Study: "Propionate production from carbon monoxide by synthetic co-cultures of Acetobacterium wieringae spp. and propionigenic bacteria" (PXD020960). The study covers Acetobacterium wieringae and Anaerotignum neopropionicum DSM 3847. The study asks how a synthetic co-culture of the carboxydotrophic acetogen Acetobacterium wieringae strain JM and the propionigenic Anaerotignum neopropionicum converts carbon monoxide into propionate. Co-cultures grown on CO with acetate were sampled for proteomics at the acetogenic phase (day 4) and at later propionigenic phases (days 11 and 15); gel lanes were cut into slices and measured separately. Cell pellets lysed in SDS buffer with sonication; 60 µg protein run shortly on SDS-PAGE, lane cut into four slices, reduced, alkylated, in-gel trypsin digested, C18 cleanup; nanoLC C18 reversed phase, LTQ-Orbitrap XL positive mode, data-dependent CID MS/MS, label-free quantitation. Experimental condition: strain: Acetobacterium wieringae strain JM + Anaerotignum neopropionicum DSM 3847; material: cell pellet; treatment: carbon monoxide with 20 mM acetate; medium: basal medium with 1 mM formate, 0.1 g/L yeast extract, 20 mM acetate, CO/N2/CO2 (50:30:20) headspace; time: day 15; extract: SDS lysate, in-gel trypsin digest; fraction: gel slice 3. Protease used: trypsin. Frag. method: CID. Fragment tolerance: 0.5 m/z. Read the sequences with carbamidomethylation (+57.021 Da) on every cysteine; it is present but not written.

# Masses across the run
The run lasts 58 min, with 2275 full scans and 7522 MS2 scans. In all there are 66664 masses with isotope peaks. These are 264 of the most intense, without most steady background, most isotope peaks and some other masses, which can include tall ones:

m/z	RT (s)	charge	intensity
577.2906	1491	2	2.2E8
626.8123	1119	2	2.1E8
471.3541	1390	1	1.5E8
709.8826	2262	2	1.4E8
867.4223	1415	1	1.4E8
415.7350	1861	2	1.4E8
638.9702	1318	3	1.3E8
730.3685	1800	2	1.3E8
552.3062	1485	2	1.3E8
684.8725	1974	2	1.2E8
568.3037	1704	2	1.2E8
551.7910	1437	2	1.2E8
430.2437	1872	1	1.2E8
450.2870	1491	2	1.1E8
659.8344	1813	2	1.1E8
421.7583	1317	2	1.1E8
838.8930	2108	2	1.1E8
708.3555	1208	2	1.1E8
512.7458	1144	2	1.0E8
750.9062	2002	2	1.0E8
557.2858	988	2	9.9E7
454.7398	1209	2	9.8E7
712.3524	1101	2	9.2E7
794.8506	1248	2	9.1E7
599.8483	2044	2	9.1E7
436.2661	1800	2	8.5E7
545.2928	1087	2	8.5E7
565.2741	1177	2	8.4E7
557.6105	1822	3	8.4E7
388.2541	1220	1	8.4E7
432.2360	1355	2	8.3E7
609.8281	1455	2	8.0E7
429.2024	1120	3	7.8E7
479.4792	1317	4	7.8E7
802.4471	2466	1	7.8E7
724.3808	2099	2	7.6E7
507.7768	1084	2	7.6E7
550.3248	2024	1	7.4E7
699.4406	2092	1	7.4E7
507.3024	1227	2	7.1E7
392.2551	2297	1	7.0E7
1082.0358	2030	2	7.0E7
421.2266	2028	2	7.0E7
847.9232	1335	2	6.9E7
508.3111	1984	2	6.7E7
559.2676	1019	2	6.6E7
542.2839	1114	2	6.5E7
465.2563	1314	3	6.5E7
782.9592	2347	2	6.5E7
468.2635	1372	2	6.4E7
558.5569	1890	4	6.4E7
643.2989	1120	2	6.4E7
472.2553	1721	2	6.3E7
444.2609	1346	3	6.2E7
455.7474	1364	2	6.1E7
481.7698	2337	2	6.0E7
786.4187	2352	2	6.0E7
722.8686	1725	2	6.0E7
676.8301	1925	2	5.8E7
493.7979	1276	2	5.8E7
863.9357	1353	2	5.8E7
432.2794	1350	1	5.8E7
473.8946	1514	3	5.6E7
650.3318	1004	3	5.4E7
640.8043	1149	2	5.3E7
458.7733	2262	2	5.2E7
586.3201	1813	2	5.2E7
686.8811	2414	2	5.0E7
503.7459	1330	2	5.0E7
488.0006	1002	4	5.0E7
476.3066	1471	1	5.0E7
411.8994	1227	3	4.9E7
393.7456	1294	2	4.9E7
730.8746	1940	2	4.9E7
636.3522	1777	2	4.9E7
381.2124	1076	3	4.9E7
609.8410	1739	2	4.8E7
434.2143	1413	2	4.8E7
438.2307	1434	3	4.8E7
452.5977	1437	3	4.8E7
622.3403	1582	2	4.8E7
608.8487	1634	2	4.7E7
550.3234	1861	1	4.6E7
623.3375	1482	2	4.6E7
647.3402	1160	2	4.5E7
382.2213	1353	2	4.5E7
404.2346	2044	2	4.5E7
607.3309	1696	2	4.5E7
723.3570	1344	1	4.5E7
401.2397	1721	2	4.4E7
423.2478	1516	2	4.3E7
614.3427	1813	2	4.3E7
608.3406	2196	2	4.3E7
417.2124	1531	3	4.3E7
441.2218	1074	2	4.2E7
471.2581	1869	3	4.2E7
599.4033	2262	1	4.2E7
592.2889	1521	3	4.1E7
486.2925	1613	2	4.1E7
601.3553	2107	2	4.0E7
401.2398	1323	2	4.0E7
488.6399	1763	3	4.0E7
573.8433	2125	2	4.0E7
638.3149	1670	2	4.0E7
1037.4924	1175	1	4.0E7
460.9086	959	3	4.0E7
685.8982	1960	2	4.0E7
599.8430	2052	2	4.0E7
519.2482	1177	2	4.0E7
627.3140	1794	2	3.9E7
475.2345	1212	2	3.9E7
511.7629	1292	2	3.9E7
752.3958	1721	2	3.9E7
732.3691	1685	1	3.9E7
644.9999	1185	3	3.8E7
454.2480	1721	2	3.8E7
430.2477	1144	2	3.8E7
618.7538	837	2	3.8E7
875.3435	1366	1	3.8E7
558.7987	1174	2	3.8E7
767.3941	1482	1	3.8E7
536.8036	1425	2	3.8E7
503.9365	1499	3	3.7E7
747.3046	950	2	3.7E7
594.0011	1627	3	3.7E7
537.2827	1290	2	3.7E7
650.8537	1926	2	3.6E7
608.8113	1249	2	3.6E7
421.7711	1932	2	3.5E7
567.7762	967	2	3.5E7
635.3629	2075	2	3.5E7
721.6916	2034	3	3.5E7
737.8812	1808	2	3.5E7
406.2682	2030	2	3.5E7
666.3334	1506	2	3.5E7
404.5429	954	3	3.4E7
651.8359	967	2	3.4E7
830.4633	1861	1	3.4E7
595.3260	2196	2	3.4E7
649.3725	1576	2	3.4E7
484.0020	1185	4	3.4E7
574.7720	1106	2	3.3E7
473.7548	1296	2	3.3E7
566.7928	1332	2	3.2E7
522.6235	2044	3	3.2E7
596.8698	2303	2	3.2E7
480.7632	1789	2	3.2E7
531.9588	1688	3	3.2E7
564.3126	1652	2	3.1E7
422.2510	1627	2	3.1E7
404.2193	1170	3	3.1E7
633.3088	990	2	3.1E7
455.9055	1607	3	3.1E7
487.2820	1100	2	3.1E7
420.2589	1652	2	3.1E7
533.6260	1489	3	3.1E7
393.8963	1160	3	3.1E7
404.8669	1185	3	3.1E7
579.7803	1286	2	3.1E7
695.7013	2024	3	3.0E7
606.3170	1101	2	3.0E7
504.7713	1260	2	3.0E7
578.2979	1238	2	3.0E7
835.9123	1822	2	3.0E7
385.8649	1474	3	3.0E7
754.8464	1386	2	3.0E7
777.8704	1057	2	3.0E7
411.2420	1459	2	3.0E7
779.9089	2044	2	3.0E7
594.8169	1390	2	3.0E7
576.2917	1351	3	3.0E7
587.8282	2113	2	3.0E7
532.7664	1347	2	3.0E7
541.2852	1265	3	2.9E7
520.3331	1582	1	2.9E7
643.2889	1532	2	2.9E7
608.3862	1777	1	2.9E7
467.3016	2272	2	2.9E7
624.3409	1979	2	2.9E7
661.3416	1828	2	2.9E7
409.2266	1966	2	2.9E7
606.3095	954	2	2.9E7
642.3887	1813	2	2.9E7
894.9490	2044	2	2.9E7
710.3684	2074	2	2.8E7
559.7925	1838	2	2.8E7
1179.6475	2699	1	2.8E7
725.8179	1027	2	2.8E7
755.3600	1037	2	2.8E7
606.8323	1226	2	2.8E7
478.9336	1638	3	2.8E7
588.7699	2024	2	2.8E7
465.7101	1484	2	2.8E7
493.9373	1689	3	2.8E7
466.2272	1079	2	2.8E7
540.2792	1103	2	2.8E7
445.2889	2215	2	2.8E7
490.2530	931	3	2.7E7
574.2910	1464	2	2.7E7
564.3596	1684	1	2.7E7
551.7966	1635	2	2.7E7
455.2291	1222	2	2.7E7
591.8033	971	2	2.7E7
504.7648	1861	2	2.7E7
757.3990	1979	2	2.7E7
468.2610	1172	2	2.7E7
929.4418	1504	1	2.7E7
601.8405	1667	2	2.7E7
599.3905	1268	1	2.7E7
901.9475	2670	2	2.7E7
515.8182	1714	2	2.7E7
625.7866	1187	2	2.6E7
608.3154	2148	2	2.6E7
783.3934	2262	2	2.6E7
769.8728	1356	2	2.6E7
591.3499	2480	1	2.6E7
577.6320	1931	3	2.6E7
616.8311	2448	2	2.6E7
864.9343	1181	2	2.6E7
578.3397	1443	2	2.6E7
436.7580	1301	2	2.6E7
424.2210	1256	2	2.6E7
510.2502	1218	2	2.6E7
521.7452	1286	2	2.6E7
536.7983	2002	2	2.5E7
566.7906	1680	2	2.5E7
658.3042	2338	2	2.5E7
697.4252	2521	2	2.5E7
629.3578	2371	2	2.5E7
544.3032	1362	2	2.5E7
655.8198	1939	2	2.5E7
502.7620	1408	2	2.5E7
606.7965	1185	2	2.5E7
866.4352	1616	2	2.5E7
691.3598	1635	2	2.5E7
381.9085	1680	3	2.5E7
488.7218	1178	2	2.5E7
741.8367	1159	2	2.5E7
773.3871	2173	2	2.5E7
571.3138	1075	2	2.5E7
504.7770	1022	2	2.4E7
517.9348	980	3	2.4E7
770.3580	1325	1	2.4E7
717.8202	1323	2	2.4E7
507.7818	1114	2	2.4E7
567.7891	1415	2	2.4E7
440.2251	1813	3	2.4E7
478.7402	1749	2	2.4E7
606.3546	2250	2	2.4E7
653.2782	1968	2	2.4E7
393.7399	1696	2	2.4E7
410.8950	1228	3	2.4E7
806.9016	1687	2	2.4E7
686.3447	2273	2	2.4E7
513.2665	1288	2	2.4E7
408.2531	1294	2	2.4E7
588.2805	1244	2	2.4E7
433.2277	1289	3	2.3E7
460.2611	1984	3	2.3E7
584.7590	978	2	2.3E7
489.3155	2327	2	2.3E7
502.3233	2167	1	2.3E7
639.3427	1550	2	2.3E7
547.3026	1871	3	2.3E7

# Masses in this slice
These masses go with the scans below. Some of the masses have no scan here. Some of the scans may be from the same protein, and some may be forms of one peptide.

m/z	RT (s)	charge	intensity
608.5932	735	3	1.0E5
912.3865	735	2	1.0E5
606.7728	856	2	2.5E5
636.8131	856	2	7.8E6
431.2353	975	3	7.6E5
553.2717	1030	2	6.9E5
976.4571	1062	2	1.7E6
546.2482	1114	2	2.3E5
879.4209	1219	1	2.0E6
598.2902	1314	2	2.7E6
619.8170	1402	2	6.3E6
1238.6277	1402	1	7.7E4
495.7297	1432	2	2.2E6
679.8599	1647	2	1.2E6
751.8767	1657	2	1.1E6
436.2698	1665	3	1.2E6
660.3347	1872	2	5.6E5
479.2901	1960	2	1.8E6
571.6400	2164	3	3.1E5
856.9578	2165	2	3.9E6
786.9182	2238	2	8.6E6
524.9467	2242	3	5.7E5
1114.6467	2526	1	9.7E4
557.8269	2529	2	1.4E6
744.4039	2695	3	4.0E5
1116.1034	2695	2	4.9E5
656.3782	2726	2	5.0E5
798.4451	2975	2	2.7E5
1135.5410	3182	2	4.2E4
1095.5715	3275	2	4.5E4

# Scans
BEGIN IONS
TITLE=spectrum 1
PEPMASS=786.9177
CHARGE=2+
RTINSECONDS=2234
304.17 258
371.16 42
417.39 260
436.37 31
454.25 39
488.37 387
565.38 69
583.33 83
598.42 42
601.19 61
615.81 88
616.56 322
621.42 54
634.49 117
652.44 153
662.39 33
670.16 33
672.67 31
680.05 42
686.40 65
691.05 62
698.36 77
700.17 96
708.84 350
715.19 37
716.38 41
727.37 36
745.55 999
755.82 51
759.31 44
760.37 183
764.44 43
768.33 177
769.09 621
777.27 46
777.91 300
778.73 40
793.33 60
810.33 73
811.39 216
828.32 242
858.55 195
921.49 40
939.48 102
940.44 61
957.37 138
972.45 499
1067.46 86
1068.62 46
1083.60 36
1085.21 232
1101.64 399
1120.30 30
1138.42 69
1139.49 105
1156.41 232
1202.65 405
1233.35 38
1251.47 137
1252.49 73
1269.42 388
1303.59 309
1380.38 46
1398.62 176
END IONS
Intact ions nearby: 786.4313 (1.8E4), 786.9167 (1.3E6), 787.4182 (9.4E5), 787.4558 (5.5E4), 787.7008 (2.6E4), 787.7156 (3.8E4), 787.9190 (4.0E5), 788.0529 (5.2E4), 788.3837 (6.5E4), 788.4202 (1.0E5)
Identified fragments: 304.17 -> y2 | 371.16 -> b4 | 417.39 -> y3 | 454.25 -> b5-18 | 488.37 -> y4 | 583.33 -> b6-18 | 598.42 -> y5-18 | 601.19 -> b6 | 616.56 -> y5 | 652.44 -> y11^2+ | 698.36 -> b7-17 | 708.84 -> y12^2+ | 715.19 -> b7 | 727.37 -> y6-18 | 745.55 -> y6 | 777.91 -> parent-18^2+ | 810.33 -> b8-18 | 811.39 -> b8-17 | 828.32 -> b8 | 858.55 -> y7 | 939.48 -> b9-18 | 957.37 -> b9 | 972.45 -> y8 | 1067.46 -> b10-18 | 1083.60 -> y9-18 | 1101.64 -> y9 | 1138.42 -> b11-18 | 1139.49 -> b11-17 | 1156.41 -> b11 | 1202.65 -> y10 | 1251.47 -> b12-18 | 1269.42 -> b12 | 1303.59 -> y11 | 1398.62 -> b13
Suggested sequence: GVLTTENIEQAIER, probability 99%

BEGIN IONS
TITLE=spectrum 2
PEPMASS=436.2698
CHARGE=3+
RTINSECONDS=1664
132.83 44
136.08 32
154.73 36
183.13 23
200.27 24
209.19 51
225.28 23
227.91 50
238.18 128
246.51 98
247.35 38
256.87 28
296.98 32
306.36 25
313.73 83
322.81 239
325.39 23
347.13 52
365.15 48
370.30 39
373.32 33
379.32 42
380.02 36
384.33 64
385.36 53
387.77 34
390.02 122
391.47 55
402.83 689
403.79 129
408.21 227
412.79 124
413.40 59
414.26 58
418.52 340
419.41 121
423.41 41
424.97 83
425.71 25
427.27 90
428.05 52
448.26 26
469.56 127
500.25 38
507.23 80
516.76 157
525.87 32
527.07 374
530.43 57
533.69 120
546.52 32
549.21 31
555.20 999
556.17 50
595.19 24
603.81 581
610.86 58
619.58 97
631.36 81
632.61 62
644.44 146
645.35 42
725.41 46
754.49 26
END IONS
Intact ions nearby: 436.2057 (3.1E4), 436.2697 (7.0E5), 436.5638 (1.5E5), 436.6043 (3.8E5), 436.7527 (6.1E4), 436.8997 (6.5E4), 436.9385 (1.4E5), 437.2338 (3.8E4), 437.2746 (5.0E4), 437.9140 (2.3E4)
Identified fragments: 238.18 -> b3-18 | 402.83 -> y11^3+ | 412.79 -> y7^2+ | 469.56 -> y8^2+ | 555.20 -> y10^2+ | 603.81 -> y11^2+ | 725.41 -> y6
Suggested sequence: TPGNIVAIRPLR, probability 80% / something unlisted, probability 20%

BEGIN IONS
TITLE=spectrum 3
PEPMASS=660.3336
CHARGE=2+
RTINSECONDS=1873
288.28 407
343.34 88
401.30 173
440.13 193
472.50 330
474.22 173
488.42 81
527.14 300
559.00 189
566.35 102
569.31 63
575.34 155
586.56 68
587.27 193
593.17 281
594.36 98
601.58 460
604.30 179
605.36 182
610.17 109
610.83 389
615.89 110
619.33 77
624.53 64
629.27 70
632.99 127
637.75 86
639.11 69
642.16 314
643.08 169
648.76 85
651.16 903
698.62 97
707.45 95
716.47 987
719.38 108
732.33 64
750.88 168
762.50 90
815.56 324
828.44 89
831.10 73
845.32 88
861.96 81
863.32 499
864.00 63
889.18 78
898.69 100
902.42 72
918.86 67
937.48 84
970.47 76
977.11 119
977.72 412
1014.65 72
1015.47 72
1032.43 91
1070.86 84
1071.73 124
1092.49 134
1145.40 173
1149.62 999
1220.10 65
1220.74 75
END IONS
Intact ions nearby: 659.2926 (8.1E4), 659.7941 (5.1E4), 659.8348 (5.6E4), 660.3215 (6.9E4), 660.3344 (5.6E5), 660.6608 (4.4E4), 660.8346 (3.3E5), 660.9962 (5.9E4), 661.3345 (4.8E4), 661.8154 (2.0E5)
Identified fragments: 288.28 -> y2 | 343.34 -> b4 | 401.30 -> y3 | 440.13 -> b5-17 | 472.50 -> y4 | 575.34 -> y10^2+ | 587.27 -> b6-17 | 601.58 -> y5 | 604.30 -> b6 | 610.83 -> y11^2+ | 651.16 -> parent-18^2+ | 716.47 -> y6 | 719.38 -> b7 | 863.32 -> y7 | 902.42 -> b9-17 | 977.72 -> y8 | 1014.65 -> b10-18 | 1015.47 -> b10-17 | 1032.43 -> b10 | 1092.49 -> y9 | 1149.62 -> y10 | 1220.74 -> y11
Suggested sequence: VAGDNFDEAIIR, probability 99%

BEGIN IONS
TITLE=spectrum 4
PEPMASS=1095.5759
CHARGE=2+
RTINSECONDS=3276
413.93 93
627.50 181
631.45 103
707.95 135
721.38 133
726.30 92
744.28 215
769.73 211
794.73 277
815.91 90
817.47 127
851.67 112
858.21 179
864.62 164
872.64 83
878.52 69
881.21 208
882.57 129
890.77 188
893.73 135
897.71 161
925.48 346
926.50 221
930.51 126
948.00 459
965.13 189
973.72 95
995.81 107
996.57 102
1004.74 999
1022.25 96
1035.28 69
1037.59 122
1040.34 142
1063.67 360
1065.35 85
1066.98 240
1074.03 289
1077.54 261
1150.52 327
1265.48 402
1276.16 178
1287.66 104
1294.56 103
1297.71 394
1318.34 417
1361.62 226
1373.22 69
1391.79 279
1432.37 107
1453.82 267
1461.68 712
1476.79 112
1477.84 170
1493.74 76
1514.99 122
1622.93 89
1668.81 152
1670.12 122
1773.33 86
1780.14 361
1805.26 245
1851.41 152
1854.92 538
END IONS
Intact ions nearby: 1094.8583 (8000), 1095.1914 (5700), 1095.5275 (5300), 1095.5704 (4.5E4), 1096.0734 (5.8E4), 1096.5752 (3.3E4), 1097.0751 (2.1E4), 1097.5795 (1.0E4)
Identified fragments: 893.73 -> b8 | 925.48 -> y8 | 926.50 -> y8 M+1 | 1037.59 -> b10 | 1040.34 -> y9 | 1150.52 -> b11 | 1265.48 -> b12 | 1297.71 -> y12 | 1461.68 -> b14 | 1493.74 -> y14 | 1622.93 -> y15
Suggested sequence: LLLLDEPVSGLDPVM[+15.9949]TADLY, probability 85% / something unlisted, probability 15%

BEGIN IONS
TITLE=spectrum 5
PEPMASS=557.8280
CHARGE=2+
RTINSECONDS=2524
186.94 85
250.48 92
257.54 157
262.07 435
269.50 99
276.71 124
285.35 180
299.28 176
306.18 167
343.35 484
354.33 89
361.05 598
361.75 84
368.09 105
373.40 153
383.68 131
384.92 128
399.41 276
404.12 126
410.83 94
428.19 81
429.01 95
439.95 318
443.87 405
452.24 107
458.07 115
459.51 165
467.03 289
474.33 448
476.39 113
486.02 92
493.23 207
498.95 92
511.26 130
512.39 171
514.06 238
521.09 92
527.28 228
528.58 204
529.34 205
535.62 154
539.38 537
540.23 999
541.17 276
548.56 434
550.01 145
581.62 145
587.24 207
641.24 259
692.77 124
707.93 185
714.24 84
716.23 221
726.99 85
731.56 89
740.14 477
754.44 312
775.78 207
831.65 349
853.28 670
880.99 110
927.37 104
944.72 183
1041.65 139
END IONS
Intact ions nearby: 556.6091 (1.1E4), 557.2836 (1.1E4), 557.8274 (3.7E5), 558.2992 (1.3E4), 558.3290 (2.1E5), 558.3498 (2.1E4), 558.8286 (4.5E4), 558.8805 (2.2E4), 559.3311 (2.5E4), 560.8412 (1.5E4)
Identified fragments: 262.07 -> y2 | 361.05 -> y3 | 474.33 -> y4 | 529.34 -> y9^2+ | 548.56 -> parent-18^2+ | 587.24 -> y5 | 641.24 -> b6 | 716.23 -> y6 | 754.44 -> b7 | 831.65 -> y7 | 853.28 -> b8
Suggested sequence: GLIDEIIVSR, probability 99%

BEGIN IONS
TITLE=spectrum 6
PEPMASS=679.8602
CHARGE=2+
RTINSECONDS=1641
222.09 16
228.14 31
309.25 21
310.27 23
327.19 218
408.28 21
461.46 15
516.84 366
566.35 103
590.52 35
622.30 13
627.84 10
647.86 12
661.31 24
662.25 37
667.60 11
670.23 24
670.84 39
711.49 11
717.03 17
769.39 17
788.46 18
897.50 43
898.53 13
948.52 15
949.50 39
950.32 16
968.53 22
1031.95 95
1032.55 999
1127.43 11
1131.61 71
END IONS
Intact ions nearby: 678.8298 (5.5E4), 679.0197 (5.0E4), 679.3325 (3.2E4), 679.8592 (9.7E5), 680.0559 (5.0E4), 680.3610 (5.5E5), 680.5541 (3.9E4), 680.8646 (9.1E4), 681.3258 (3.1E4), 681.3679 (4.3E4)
Identified fragments: 228.14 -> b2 | 309.25 -> b3-18 | 310.27 -> b3-17 | 327.19 -> b3 | 516.84 -> y9^2+ | 566.35 -> y10^2+ | 590.52 -> y5 | 670.23 -> b6 | 670.84 -> parent-18^2+ | 1032.55 -> y9 | 1131.61 -> y10
Suggested sequence: NLVPM[+15.9949]VVEQTGR, probability 99%

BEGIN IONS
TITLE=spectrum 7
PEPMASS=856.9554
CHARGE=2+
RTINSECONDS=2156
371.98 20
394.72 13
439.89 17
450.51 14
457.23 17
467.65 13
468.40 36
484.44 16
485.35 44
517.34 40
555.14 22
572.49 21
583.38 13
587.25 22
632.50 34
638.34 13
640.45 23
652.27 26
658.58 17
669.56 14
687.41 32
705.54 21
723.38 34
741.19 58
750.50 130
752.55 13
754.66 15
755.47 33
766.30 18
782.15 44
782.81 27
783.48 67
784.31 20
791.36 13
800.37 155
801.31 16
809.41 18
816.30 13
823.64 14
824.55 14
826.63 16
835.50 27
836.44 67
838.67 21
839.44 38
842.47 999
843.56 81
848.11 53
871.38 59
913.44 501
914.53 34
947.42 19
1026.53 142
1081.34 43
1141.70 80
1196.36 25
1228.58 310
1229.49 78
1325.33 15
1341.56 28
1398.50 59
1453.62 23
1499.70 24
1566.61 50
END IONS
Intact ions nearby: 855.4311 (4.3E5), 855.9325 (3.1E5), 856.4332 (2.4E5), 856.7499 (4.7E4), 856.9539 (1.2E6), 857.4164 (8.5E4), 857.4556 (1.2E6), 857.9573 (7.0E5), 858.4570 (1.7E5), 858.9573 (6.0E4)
Identified fragments: 485.35 -> b5 | 517.34 -> y4 | 555.14 -> b6-17 | 572.49 -> b6 | 632.50 -> y5 | 687.41 -> b7 | 750.50 -> y14^2+ | 783.48 -> b8-17 | 784.31 -> b8-17 M+1 | 800.37 -> b8 | 801.31 -> b8 M+1 | 842.47 -> y7 | 843.56 -> y7 M+1 | 848.11 -> parent-18^2+ | 871.38 -> b9 | 913.44 -> y8 | 914.53 -> y8 M+1 | 1026.53 -> y9 | 1141.70 -> y10 | 1228.58 -> y11 | 1229.49 -> y11 M+1 | 1341.56 -> y12 | 1453.62 -> b14 | 1499.70 -> y14 | 1566.61 -> b15
Suggested sequence: NVTGISDLAPIDEQIK, probability 99%

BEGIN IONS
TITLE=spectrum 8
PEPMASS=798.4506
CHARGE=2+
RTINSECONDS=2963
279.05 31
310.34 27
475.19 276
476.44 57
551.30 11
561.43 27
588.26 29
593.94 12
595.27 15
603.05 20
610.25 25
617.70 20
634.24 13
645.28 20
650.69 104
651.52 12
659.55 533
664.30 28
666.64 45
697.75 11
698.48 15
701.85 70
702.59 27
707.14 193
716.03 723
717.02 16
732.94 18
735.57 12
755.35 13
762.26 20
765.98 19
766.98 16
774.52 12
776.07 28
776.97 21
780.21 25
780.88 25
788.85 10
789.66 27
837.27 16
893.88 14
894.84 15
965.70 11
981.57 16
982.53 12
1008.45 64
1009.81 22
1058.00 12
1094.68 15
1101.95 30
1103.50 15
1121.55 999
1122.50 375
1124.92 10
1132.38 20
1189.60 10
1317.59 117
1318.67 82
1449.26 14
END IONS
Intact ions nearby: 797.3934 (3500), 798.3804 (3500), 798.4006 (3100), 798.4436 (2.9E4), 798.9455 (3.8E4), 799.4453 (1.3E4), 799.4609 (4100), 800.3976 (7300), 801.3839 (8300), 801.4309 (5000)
Identified fragments: 279.05 -> y2 | 475.19 -> y4 | 561.43 -> b11^2+ | 588.26 -> y5 | 650.69 -> b13-17^2+ or b13-18^2+ | 659.55 -> b13^2+ | 664.30 -> b7 | 707.14 -> b14-18^2+ or b14-17^2+ | 716.03 -> b14^2+ | 1008.45 -> b10 | 1121.55 -> b11 | 1122.50 -> b11 M+1 | 1317.59 -> b13 | 1318.67 -> b13 M+1
Suggested sequence: GVAHVSLQSEIPVIF, probability 99%

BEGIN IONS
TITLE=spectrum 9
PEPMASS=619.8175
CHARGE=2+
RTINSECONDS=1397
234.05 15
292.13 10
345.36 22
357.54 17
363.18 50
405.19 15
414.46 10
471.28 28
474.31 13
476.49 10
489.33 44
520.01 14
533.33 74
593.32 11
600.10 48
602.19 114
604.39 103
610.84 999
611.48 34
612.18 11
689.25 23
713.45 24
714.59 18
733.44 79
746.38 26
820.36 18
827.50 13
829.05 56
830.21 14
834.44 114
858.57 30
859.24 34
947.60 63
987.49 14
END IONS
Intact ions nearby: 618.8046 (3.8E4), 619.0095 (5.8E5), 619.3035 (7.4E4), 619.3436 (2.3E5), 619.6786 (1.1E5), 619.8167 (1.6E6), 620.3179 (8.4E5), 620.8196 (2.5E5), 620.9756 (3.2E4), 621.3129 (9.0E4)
Identified fragments: 292.13 -> b2 | 363.18 -> y3 | 489.33 -> b4-17 | 533.33 -> y5 | 604.39 -> y6 | 610.84 -> parent-18^2+ | 689.25 -> b6-17 | 733.44 -> y7 | 746.38 -> b7-17 | 834.44 -> y8 | 858.57 -> b8-18 | 947.60 -> y9 | 987.49 -> b9-18
Suggested sequence: QYLTEAGIESK, probability 99%

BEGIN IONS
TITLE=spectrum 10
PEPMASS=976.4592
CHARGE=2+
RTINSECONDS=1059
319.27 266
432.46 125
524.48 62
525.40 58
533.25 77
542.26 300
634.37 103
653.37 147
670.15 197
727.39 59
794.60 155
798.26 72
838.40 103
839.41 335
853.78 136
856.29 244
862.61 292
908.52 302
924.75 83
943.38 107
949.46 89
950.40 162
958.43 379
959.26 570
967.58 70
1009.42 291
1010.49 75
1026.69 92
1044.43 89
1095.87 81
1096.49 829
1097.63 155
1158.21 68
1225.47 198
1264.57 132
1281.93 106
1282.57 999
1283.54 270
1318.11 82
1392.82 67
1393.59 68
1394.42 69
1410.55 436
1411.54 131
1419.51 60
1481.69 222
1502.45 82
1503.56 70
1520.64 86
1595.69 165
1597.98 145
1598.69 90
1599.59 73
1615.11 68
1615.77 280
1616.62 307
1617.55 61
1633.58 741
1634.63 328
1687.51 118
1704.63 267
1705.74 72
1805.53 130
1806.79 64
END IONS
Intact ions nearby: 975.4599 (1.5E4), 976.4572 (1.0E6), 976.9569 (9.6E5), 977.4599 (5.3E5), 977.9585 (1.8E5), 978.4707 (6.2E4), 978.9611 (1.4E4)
Identified fragments: 319.27 -> y3 | 432.46 -> y4 | 533.25 -> y5 | 542.26 -> b5 | 634.37 -> y6 | 653.37 -> b6-17 | 670.15 -> b6 | 727.39 -> b7 | 794.60 -> y7 | 798.26 -> y15^2+ | 838.40 -> b8-18 | 839.41 -> b8-17 | 856.29 -> b8 | 862.61 -> y16^2+ | 908.52 -> y8 | 943.38 -> b9 | 967.58 -> parent-18^2+ | 1009.42 -> y9 | 1010.49 -> y9 M+1 | 1044.43 -> b10 | 1096.49 -> y10 | 1097.63 -> y10 M+1 | 1225.47 -> y11 | 1264.57 -> y12-18 | 1282.57 -> y12 | 1283.54 -> y12 M+1 | 1392.82 -> y13-18 | 1393.59 -> y13-17 | 1394.42 -> y13-17 M+1 | 1410.55 -> y13 | 1411.54 -> y13 M+1 | 1419.51 -> b13 | 1481.69 -> y14 | 1502.45 -> b14-18 | 1520.64 -> b14 | 1595.69 -> y15 | 1615.77 -> b15-18 | 1616.62 -> b15-17 | 1617.55 -> b15-17 M+1 | 1633.58 -> b15 | 1634.63 -> b15 M+1 | 1704.63 -> b16 | 1805.53 -> b17
Suggested sequence: DLQNAQGESTNCTTIATK, probability 99%

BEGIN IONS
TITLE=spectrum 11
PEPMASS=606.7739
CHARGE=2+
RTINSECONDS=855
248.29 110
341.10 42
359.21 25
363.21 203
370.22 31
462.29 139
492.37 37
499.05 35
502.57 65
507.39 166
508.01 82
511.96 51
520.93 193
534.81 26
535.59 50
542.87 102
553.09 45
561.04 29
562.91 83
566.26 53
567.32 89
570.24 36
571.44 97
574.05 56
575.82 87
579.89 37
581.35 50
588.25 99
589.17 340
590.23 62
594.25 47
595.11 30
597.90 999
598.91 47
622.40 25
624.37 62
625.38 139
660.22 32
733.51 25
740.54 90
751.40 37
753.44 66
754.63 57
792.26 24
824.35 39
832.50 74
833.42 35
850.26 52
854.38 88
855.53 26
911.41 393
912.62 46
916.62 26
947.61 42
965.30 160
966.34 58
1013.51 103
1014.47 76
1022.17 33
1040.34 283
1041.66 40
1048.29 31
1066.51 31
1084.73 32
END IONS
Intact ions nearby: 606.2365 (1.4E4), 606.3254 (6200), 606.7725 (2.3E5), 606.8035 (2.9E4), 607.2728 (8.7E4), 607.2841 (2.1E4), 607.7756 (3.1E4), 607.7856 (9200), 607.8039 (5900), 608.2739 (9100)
Identified fragments: 248.29 -> y2 | 341.10 -> b4-18 | 359.21 -> b4 | 363.21 -> y3 | 462.29 -> y4 | 520.93 -> y9^2+ | 570.24 -> b6-18 | 571.44 -> y10^2+ | 588.25 -> b6 | 597.90 -> parent-18^2+ | 625.38 -> y5 | 740.54 -> y6 | 751.40 -> b7 | 854.38 -> y7 | 855.53 -> y7 M+1 | 911.41 -> y8 | 965.30 -> b9 | 966.34 -> b9 M+1 | 1040.34 -> y9 | 1066.51 -> b10
Suggested sequence: ATEGNDYVDTK, probability 99%

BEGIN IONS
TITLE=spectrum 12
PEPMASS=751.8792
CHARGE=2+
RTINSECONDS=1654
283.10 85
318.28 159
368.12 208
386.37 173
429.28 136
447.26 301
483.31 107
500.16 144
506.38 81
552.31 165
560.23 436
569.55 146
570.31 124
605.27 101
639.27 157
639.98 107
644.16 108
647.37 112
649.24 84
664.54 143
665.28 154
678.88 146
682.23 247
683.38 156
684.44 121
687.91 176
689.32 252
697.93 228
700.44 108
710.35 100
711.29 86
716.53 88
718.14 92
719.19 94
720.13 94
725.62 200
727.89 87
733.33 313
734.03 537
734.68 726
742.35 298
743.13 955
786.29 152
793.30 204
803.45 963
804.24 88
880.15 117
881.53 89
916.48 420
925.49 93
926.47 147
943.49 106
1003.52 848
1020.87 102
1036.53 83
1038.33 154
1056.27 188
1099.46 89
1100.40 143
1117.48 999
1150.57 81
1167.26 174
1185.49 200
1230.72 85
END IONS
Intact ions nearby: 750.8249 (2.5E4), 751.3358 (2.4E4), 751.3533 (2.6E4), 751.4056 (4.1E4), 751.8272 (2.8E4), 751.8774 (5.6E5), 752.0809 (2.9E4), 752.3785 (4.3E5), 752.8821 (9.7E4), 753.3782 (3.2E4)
Identified fragments: 318.28 -> y3 | 368.12 -> b5-18 | 386.37 -> b5 | 429.28 -> y4-18 | 447.26 -> y4 | 483.31 -> b6-17 | 500.16 -> b6 | 560.23 -> y5 | 687.91 -> y13^2+ | 689.32 -> y6 | 700.44 -> b8 | 716.53 -> y14^2+ | 743.13 -> parent-18^2+ | 803.45 -> y7 | 916.48 -> y8 | 925.49 -> b10-18 | 926.47 -> b10-17 | 943.49 -> b10 | 1003.52 -> y9 | 1117.48 -> y10 | 1185.49 -> b12 | 1230.72 -> y11
Suggested sequence: AGSGLNSINELENGK, probability 99%

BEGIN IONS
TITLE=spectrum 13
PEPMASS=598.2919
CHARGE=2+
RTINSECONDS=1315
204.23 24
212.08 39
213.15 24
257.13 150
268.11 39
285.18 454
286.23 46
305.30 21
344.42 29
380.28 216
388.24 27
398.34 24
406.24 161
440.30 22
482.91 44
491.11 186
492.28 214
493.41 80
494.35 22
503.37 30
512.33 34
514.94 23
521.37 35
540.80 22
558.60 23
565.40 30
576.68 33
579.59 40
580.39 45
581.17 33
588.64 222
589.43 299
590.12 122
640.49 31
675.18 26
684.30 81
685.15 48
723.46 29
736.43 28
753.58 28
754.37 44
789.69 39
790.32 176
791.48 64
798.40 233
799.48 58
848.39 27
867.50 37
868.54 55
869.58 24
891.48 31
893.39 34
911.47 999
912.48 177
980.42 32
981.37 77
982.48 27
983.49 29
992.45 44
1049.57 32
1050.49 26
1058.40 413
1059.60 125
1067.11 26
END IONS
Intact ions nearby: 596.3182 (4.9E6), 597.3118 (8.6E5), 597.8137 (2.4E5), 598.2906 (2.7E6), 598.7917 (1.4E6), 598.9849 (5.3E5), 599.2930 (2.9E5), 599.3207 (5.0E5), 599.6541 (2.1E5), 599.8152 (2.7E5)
Identified fragments: 204.23 -> y2 | 257.13 -> a2 | 285.18 -> b2 | 305.30 -> y3 | 380.28 -> b3-18 | 388.24 -> y4-18 | 398.34 -> b3 | 406.24 -> y4 | 512.33 -> b4 | 589.43 -> parent-18^2+ | 590.12 -> parent-17^2+ | 684.30 -> y6 | 790.32 -> b6 | 791.48 -> b6 M+1 | 798.40 -> y7 | 799.48 -> y7 M+1 | 891.48 -> b7 | 893.39 -> y8-18 | 911.47 -> y8 | 912.48 -> y8 M+1 | 992.45 -> b8 | 1049.57 -> b9 | 1050.49 -> b9 M+1 | 1058.40 -> y9
Suggested sequence: HFLNYDTTGK, probability 99%

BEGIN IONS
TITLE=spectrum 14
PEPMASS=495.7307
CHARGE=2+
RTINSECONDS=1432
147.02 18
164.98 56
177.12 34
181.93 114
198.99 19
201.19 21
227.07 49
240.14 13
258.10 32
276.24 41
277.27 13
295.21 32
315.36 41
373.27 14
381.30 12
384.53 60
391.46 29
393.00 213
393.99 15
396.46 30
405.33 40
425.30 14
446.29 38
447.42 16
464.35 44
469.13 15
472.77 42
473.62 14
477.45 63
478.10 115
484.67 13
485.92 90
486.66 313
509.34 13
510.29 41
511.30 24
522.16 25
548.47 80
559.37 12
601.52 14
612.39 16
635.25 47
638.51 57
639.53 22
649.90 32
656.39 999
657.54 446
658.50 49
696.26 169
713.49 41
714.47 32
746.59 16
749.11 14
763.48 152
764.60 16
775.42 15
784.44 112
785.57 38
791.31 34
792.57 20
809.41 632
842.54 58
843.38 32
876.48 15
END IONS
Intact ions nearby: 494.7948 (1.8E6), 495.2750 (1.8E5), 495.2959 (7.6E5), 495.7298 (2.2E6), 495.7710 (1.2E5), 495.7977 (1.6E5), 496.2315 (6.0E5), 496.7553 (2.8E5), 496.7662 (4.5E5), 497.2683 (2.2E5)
Identified fragments: none
Suggested sequence: unassigned

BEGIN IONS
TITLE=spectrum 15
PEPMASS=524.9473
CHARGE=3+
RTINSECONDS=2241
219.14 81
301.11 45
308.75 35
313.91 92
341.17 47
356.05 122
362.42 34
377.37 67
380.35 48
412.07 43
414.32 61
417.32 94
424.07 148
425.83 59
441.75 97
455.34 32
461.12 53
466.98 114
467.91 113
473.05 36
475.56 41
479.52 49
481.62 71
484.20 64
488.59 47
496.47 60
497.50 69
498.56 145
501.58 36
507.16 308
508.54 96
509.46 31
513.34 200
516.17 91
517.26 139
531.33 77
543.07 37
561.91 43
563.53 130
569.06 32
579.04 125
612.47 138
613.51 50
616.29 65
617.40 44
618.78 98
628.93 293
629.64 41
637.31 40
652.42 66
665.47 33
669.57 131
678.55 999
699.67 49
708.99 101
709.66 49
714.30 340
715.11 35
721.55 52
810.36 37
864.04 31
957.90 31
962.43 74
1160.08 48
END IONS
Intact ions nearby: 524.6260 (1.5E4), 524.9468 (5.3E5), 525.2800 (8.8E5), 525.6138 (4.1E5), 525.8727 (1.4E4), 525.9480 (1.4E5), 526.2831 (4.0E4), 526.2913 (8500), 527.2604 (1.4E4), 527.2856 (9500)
The same neutral mass as scan 1, in a different charge state and at about the same time. Shared peaks include scan 1's y3, y5, y11^2+ and y12^2+.
Identified fragments: 417.32 -> y3 | 579.04 -> b11^2+ | 616.29 -> y5 | 652.42 -> y11^2+ | 708.99 -> y12^2+
Suggested sequence: GVLTTENIEQAIER, probability 85% / something unlisted, probability 15%

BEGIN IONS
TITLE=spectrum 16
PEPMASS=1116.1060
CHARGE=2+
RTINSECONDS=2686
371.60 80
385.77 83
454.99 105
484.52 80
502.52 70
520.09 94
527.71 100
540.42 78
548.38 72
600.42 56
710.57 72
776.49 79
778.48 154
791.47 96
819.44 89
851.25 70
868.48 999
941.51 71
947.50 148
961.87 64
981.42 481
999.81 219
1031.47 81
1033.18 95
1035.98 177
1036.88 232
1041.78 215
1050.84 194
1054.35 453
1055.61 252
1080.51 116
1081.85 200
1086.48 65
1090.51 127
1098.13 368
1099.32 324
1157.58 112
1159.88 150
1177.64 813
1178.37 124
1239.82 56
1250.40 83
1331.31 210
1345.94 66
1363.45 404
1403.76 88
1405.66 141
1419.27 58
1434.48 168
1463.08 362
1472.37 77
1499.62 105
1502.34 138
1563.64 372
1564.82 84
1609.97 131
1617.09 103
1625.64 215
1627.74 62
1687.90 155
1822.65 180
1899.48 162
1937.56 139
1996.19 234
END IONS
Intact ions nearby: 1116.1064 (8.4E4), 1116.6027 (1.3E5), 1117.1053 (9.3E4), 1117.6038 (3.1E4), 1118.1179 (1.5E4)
Identified fragments: 454.99 -> b5 | 851.25 -> y8-17 | 868.48 -> y8 | 941.51 -> b11 | 981.42 -> y9 | 1054.35 -> b12 | 1080.51 -> y10 | 1177.64 -> y11 | 1250.40 -> b14 | 1363.45 -> b15 | 1403.76 -> b16-17 | 1405.66 -> y13 | 1463.08 -> y14 | 1563.64 -> y15 | 1564.82 -> y15 M+1 | 1687.90 -> y17-18 | 1822.65 -> b20
Suggested sequence: ALQAAAAATGDIPVIGTSITDFK, probability 99%

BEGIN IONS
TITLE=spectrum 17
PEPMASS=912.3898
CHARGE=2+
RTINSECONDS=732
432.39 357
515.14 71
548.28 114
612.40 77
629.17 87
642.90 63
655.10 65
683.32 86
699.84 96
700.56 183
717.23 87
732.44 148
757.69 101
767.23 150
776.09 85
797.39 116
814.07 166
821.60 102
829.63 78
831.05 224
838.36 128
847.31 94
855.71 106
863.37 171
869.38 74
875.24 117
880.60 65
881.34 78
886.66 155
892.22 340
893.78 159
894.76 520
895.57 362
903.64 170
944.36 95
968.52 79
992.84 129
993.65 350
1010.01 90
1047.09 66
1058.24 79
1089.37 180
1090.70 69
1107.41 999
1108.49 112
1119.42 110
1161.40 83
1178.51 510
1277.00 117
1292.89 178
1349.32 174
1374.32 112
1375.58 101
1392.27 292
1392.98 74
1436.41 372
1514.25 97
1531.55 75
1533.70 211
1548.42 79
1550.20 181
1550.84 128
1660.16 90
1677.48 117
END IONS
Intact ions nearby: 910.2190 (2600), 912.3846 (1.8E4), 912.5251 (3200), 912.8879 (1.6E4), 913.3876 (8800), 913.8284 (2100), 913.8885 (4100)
Identified fragments: 432.39 -> y4 | 515.14 -> b5-17 | 629.17 -> b6-17 | 717.23 -> b7 | 732.44 -> y7 | 814.07 -> b8-17 | 831.05 -> b8 | 855.71 -> y16^2+ | 875.24 -> y8-17 | 892.22 -> y8 | 993.65 -> y9 | 1089.37 -> y10-18 | 1107.41 -> y10 | 1108.49 -> y10 M+1 | 1161.40 -> y11-17 | 1178.51 -> y11 | 1349.32 -> y13 | 1374.32 -> b13-18 | 1392.27 -> b13 | 1436.41 -> y14 | 1531.55 -> b15-17 | 1548.42 -> b15 | 1677.48 -> b16
Suggested sequence: ICNSGNANTCNADGVEK, probability 99%

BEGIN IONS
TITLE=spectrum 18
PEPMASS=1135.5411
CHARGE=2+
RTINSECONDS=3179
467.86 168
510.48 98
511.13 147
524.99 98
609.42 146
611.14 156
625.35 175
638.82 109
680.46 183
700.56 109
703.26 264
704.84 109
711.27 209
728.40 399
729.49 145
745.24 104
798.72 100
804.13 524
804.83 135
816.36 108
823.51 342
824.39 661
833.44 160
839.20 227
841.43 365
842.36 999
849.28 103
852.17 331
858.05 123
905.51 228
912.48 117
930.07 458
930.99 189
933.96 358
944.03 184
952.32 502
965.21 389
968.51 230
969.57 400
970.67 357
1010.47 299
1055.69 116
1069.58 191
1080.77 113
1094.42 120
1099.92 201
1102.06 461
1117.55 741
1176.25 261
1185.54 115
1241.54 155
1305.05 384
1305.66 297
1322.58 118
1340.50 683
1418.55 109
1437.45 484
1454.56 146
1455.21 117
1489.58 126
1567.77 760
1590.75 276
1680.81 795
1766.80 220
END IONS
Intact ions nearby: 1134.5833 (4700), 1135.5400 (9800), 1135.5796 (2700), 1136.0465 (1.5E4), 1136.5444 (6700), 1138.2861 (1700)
Identified fragments: 703.26 -> y6 | 816.36 -> y7 | 852.17 -> b8 | 912.48 -> y8-18 | 965.21 -> b9 | 1094.42 -> b10 | 1241.54 -> b11 | 1305.66 -> y11 | 1322.58 -> b12-18 | 1340.50 -> b12 | 1418.55 -> y12 | 1454.56 -> b13 | 1489.58 -> y13 | 1567.77 -> b14 | 1590.75 -> y14 | 1680.81 -> b15 | 1766.80 -> a16
Suggested sequence: GYDCALTAIEM[+15.9949]VNLINEITN, probability 99%

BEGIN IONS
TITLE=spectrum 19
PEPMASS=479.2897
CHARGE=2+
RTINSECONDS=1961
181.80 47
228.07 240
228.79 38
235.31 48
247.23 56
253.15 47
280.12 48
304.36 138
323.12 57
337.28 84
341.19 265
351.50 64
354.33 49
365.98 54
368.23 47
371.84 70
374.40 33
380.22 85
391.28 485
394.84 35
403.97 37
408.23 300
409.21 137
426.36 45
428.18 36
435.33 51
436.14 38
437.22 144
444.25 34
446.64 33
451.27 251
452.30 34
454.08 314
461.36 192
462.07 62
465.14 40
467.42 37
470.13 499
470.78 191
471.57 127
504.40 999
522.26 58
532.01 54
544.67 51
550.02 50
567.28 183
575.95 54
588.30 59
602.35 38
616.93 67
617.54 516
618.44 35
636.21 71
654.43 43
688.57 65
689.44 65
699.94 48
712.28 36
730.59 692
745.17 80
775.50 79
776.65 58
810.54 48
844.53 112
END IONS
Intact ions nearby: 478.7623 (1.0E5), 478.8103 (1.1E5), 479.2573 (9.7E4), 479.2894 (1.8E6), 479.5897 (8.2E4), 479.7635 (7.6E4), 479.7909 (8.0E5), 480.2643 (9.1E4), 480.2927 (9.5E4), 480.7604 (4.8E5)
Identified fragments: 228.07 -> b2 | 304.36 -> y2 | 341.19 -> b3 | 391.28 -> y3 | 437.22 -> b4-17 | 470.13 -> parent-18^2+ | 504.40 -> y4 | 567.28 -> b5 | 617.54 -> y5 | 618.44 -> y5 M+1 | 654.43 -> b6 | 730.59 -> y6 | 844.53 -> y7
Suggested sequence: LNLILSER, probability 99%

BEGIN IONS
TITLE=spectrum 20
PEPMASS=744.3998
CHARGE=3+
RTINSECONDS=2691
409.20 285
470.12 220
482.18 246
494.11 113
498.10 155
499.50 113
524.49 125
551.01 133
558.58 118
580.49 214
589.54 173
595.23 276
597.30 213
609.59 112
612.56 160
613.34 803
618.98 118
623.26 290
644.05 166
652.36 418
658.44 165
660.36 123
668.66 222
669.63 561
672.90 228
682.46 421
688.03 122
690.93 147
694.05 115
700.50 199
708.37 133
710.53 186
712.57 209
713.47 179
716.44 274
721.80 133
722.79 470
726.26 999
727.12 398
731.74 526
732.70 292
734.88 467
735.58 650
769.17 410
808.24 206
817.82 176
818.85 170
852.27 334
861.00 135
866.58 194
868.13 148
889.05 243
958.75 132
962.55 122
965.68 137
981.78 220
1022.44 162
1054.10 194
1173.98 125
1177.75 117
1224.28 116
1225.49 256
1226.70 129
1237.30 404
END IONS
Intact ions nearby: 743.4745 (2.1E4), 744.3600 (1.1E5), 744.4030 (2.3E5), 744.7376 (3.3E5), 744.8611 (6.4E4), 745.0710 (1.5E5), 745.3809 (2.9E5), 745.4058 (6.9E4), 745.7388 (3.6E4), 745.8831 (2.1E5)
Identified fragments: 409.20 -> y3 | 589.54 -> y11^2+ | 597.30 -> b7 | 623.26 -> y5 | 682.46 -> b15^2+ | 710.53 -> y6 | 731.74 -> y14^2+ | 769.17 -> b9 | 817.82 -> y16^2+ | 889.05 -> y18^2+ | 1177.75 -> y11
Suggested sequence: ALQAAAAATGDIPVIGTSITDFK, probability 80% / something unlisted, probability 20%

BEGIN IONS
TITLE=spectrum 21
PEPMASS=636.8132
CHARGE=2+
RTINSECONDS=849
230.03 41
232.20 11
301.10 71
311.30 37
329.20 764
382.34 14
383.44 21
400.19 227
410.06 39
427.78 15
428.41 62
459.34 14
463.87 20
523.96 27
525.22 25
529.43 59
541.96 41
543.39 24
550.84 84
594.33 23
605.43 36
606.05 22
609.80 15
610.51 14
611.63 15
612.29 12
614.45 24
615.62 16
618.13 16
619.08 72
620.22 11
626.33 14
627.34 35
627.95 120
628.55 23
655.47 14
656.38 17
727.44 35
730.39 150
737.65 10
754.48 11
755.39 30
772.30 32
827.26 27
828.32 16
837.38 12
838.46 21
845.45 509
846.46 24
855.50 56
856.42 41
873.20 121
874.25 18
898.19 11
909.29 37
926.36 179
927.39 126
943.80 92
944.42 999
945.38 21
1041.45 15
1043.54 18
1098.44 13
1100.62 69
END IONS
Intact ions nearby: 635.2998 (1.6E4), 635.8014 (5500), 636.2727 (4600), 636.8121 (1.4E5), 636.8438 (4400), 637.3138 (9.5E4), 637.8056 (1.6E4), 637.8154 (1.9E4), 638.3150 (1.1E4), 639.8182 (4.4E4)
Identified fragments: 230.03 -> b3 | 301.10 -> a4 | 329.20 -> y3 or b4 | 400.19 -> y4 | 428.41 -> b5 | 525.22 -> b6-18 | 529.43 -> y5 | 543.39 -> b6 | 550.84 -> y11^2+ | 627.95 -> parent-18^2+ | 727.44 -> b8-17 | 730.39 -> y7 | 827.26 -> y8-18 | 845.45 -> y8 | 846.46 -> y8 M+1 | 855.50 -> b9-18 | 873.20 -> b9 | 874.25 -> b9 M+1 | 926.36 -> b10-18 or y9-18 | 944.42 -> y9 | 945.38 -> y9 M+1 | 1100.62 -> y11
Suggested sequence: TAGVVDSNEAPGR, probability 99%

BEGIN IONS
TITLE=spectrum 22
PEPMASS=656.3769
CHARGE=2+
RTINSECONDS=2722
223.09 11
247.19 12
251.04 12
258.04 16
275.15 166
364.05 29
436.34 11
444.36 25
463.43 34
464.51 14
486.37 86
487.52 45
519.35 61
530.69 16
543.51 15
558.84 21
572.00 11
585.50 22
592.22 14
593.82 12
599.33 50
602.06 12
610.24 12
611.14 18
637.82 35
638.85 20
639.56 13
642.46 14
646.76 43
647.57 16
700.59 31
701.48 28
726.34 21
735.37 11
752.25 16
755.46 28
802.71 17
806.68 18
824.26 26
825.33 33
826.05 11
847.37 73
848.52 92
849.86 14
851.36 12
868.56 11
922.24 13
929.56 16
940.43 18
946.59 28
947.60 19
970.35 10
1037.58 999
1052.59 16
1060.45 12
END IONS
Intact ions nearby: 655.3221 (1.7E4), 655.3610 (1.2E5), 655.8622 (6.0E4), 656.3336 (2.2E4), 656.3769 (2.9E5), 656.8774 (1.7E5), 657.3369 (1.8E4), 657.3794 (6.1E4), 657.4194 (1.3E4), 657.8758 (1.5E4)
Identified fragments: 275.15 -> b2 | 444.36 -> y4 | 519.35 -> y10^2+ | 599.33 -> y11^2+ | 755.46 -> y7 | 1037.58 -> y10
Suggested sequence: NCPGQLVVALLK, probability 99%

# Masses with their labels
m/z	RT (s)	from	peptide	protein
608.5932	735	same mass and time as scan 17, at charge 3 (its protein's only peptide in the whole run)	ICNSGNANTCNADGVEK	argJ (rests on one peptide)
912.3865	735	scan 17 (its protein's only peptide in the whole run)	ICNSGNANTCNADGVEK	argJ (rests on one peptide)
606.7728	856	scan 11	ATEGNDYVDTK	Lysozyme M1 (A0A1F2PCK4)
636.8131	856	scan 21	TAGVVDSNEAPGR	ABC transporter substrate binding protein (A0A136WIT1)
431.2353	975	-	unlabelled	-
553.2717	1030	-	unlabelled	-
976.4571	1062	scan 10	DLQNAQGESTNCTTIATK	ABC transporter substrate binding protein (A0A136WIT1)
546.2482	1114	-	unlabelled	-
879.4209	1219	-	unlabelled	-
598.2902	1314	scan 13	HFLNYDTTGK	Lysozyme M1 (A0A1F2PCK4)
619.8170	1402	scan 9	QYLTEAGIESK	ABC transporter substrate binding protein (A0A136WIT1)
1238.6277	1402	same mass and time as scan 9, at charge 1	QYLTEAGIESK	ABC transporter substrate binding protein (A0A136WIT1)
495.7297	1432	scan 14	unlabelled	-
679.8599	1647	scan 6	NLVPM[+15.9949]VVEQTGR	ATP-dependent Clp protease proteolytic subunit (A0A1F2PH77)
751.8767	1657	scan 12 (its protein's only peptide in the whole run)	AGSGLNSINELENGK	Cystine-binding periplasmic protein (A0A1F2PGU5) (rests on one peptide)
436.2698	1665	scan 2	TPGNIVAIRPLR (uncertain)	Cell shape-determining protein MreB (A0A136WBY1), if the peptide is right
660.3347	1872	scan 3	VAGDNFDEAIIR	Cell shape-determining protein MreB (A0A136WBY1)
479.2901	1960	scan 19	LNLILSER	ATP-dependent Clp protease proteolytic subunit (A0A1F2PH77)
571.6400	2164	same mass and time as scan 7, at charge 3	NVTGISDLAPIDEQIK	ABC transporter substrate binding protein (A0A136WIT1)
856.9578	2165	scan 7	NVTGISDLAPIDEQIK	ABC transporter substrate binding protein (A0A136WIT1)
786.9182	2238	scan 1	GVLTTENIEQAIER	ribH
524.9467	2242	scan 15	GVLTTENIEQAIER	ribH
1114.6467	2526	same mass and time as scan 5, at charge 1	GLIDEIIVSR	ATP-dependent Clp protease proteolytic subunit (A0A1F2PH77)
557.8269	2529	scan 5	GLIDEIIVSR	ATP-dependent Clp protease proteolytic subunit (A0A1F2PH77)
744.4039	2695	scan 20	ALQAAAAATGDIPVIGTSITDFK (uncertain)	ABC transporter substrate binding protein (A0A136WIT1), if the peptide is right
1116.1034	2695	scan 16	ALQAAAAATGDIPVIGTSITDFK	ABC transporter substrate binding protein (A0A136WIT1)
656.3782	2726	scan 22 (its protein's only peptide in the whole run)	NCPGQLVVALLK	Malonyl CoA-acyl carrier protein transacylase (A0ABY6H957) (rests on one peptide)
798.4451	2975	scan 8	GVAHVSLQSEIPVIF	ribH
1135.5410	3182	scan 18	GYDCALTAIEM[+15.9949]VNLINEITN	ribH
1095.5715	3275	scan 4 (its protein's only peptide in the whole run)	LLLLDEPVSGLDPVM[+15.9949]TADLY	High-affinity zinc uptake system ATP-binding protein ZnuC (A0A1F2PIY8) (rests on one peptide)

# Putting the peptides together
- Scans 1, 8, 15 and 18: 3 peptides of 6,7-dimethyl-8-ribityllumazine synthase (ribH, A0A1F2PIK7, Acetobacterium wieringae). These scans cover residues 99-127 and 136-155 of its 155 residues.
- Scans 5, 6 and 19: 3 peptides of ATP-dependent Clp protease proteolytic subunit (clpP_1, A0A1F2PH77, Acetobacterium wieringae). These scans cover residues 14-25, 162-169 and 196-205 of its 205 residues.
- Scans 7, 9, 10, 16 and 21: 5 peptides of ABC transporter substrate binding protein (CLNEO_05840, A0A136WIT1, Anaerotignum neopropionicum). These scans cover residues 80-97, 113-164 and 196-206 of its 333 residues. Scan 20 may belong here too.
- Scans 11 and 13: 2 peptides of Lysozyme M1 (acm_2, A0A1F2PCK4, Acetobacterium wieringae). These scans cover residues 69-79 and 98-107 of its 244 residues.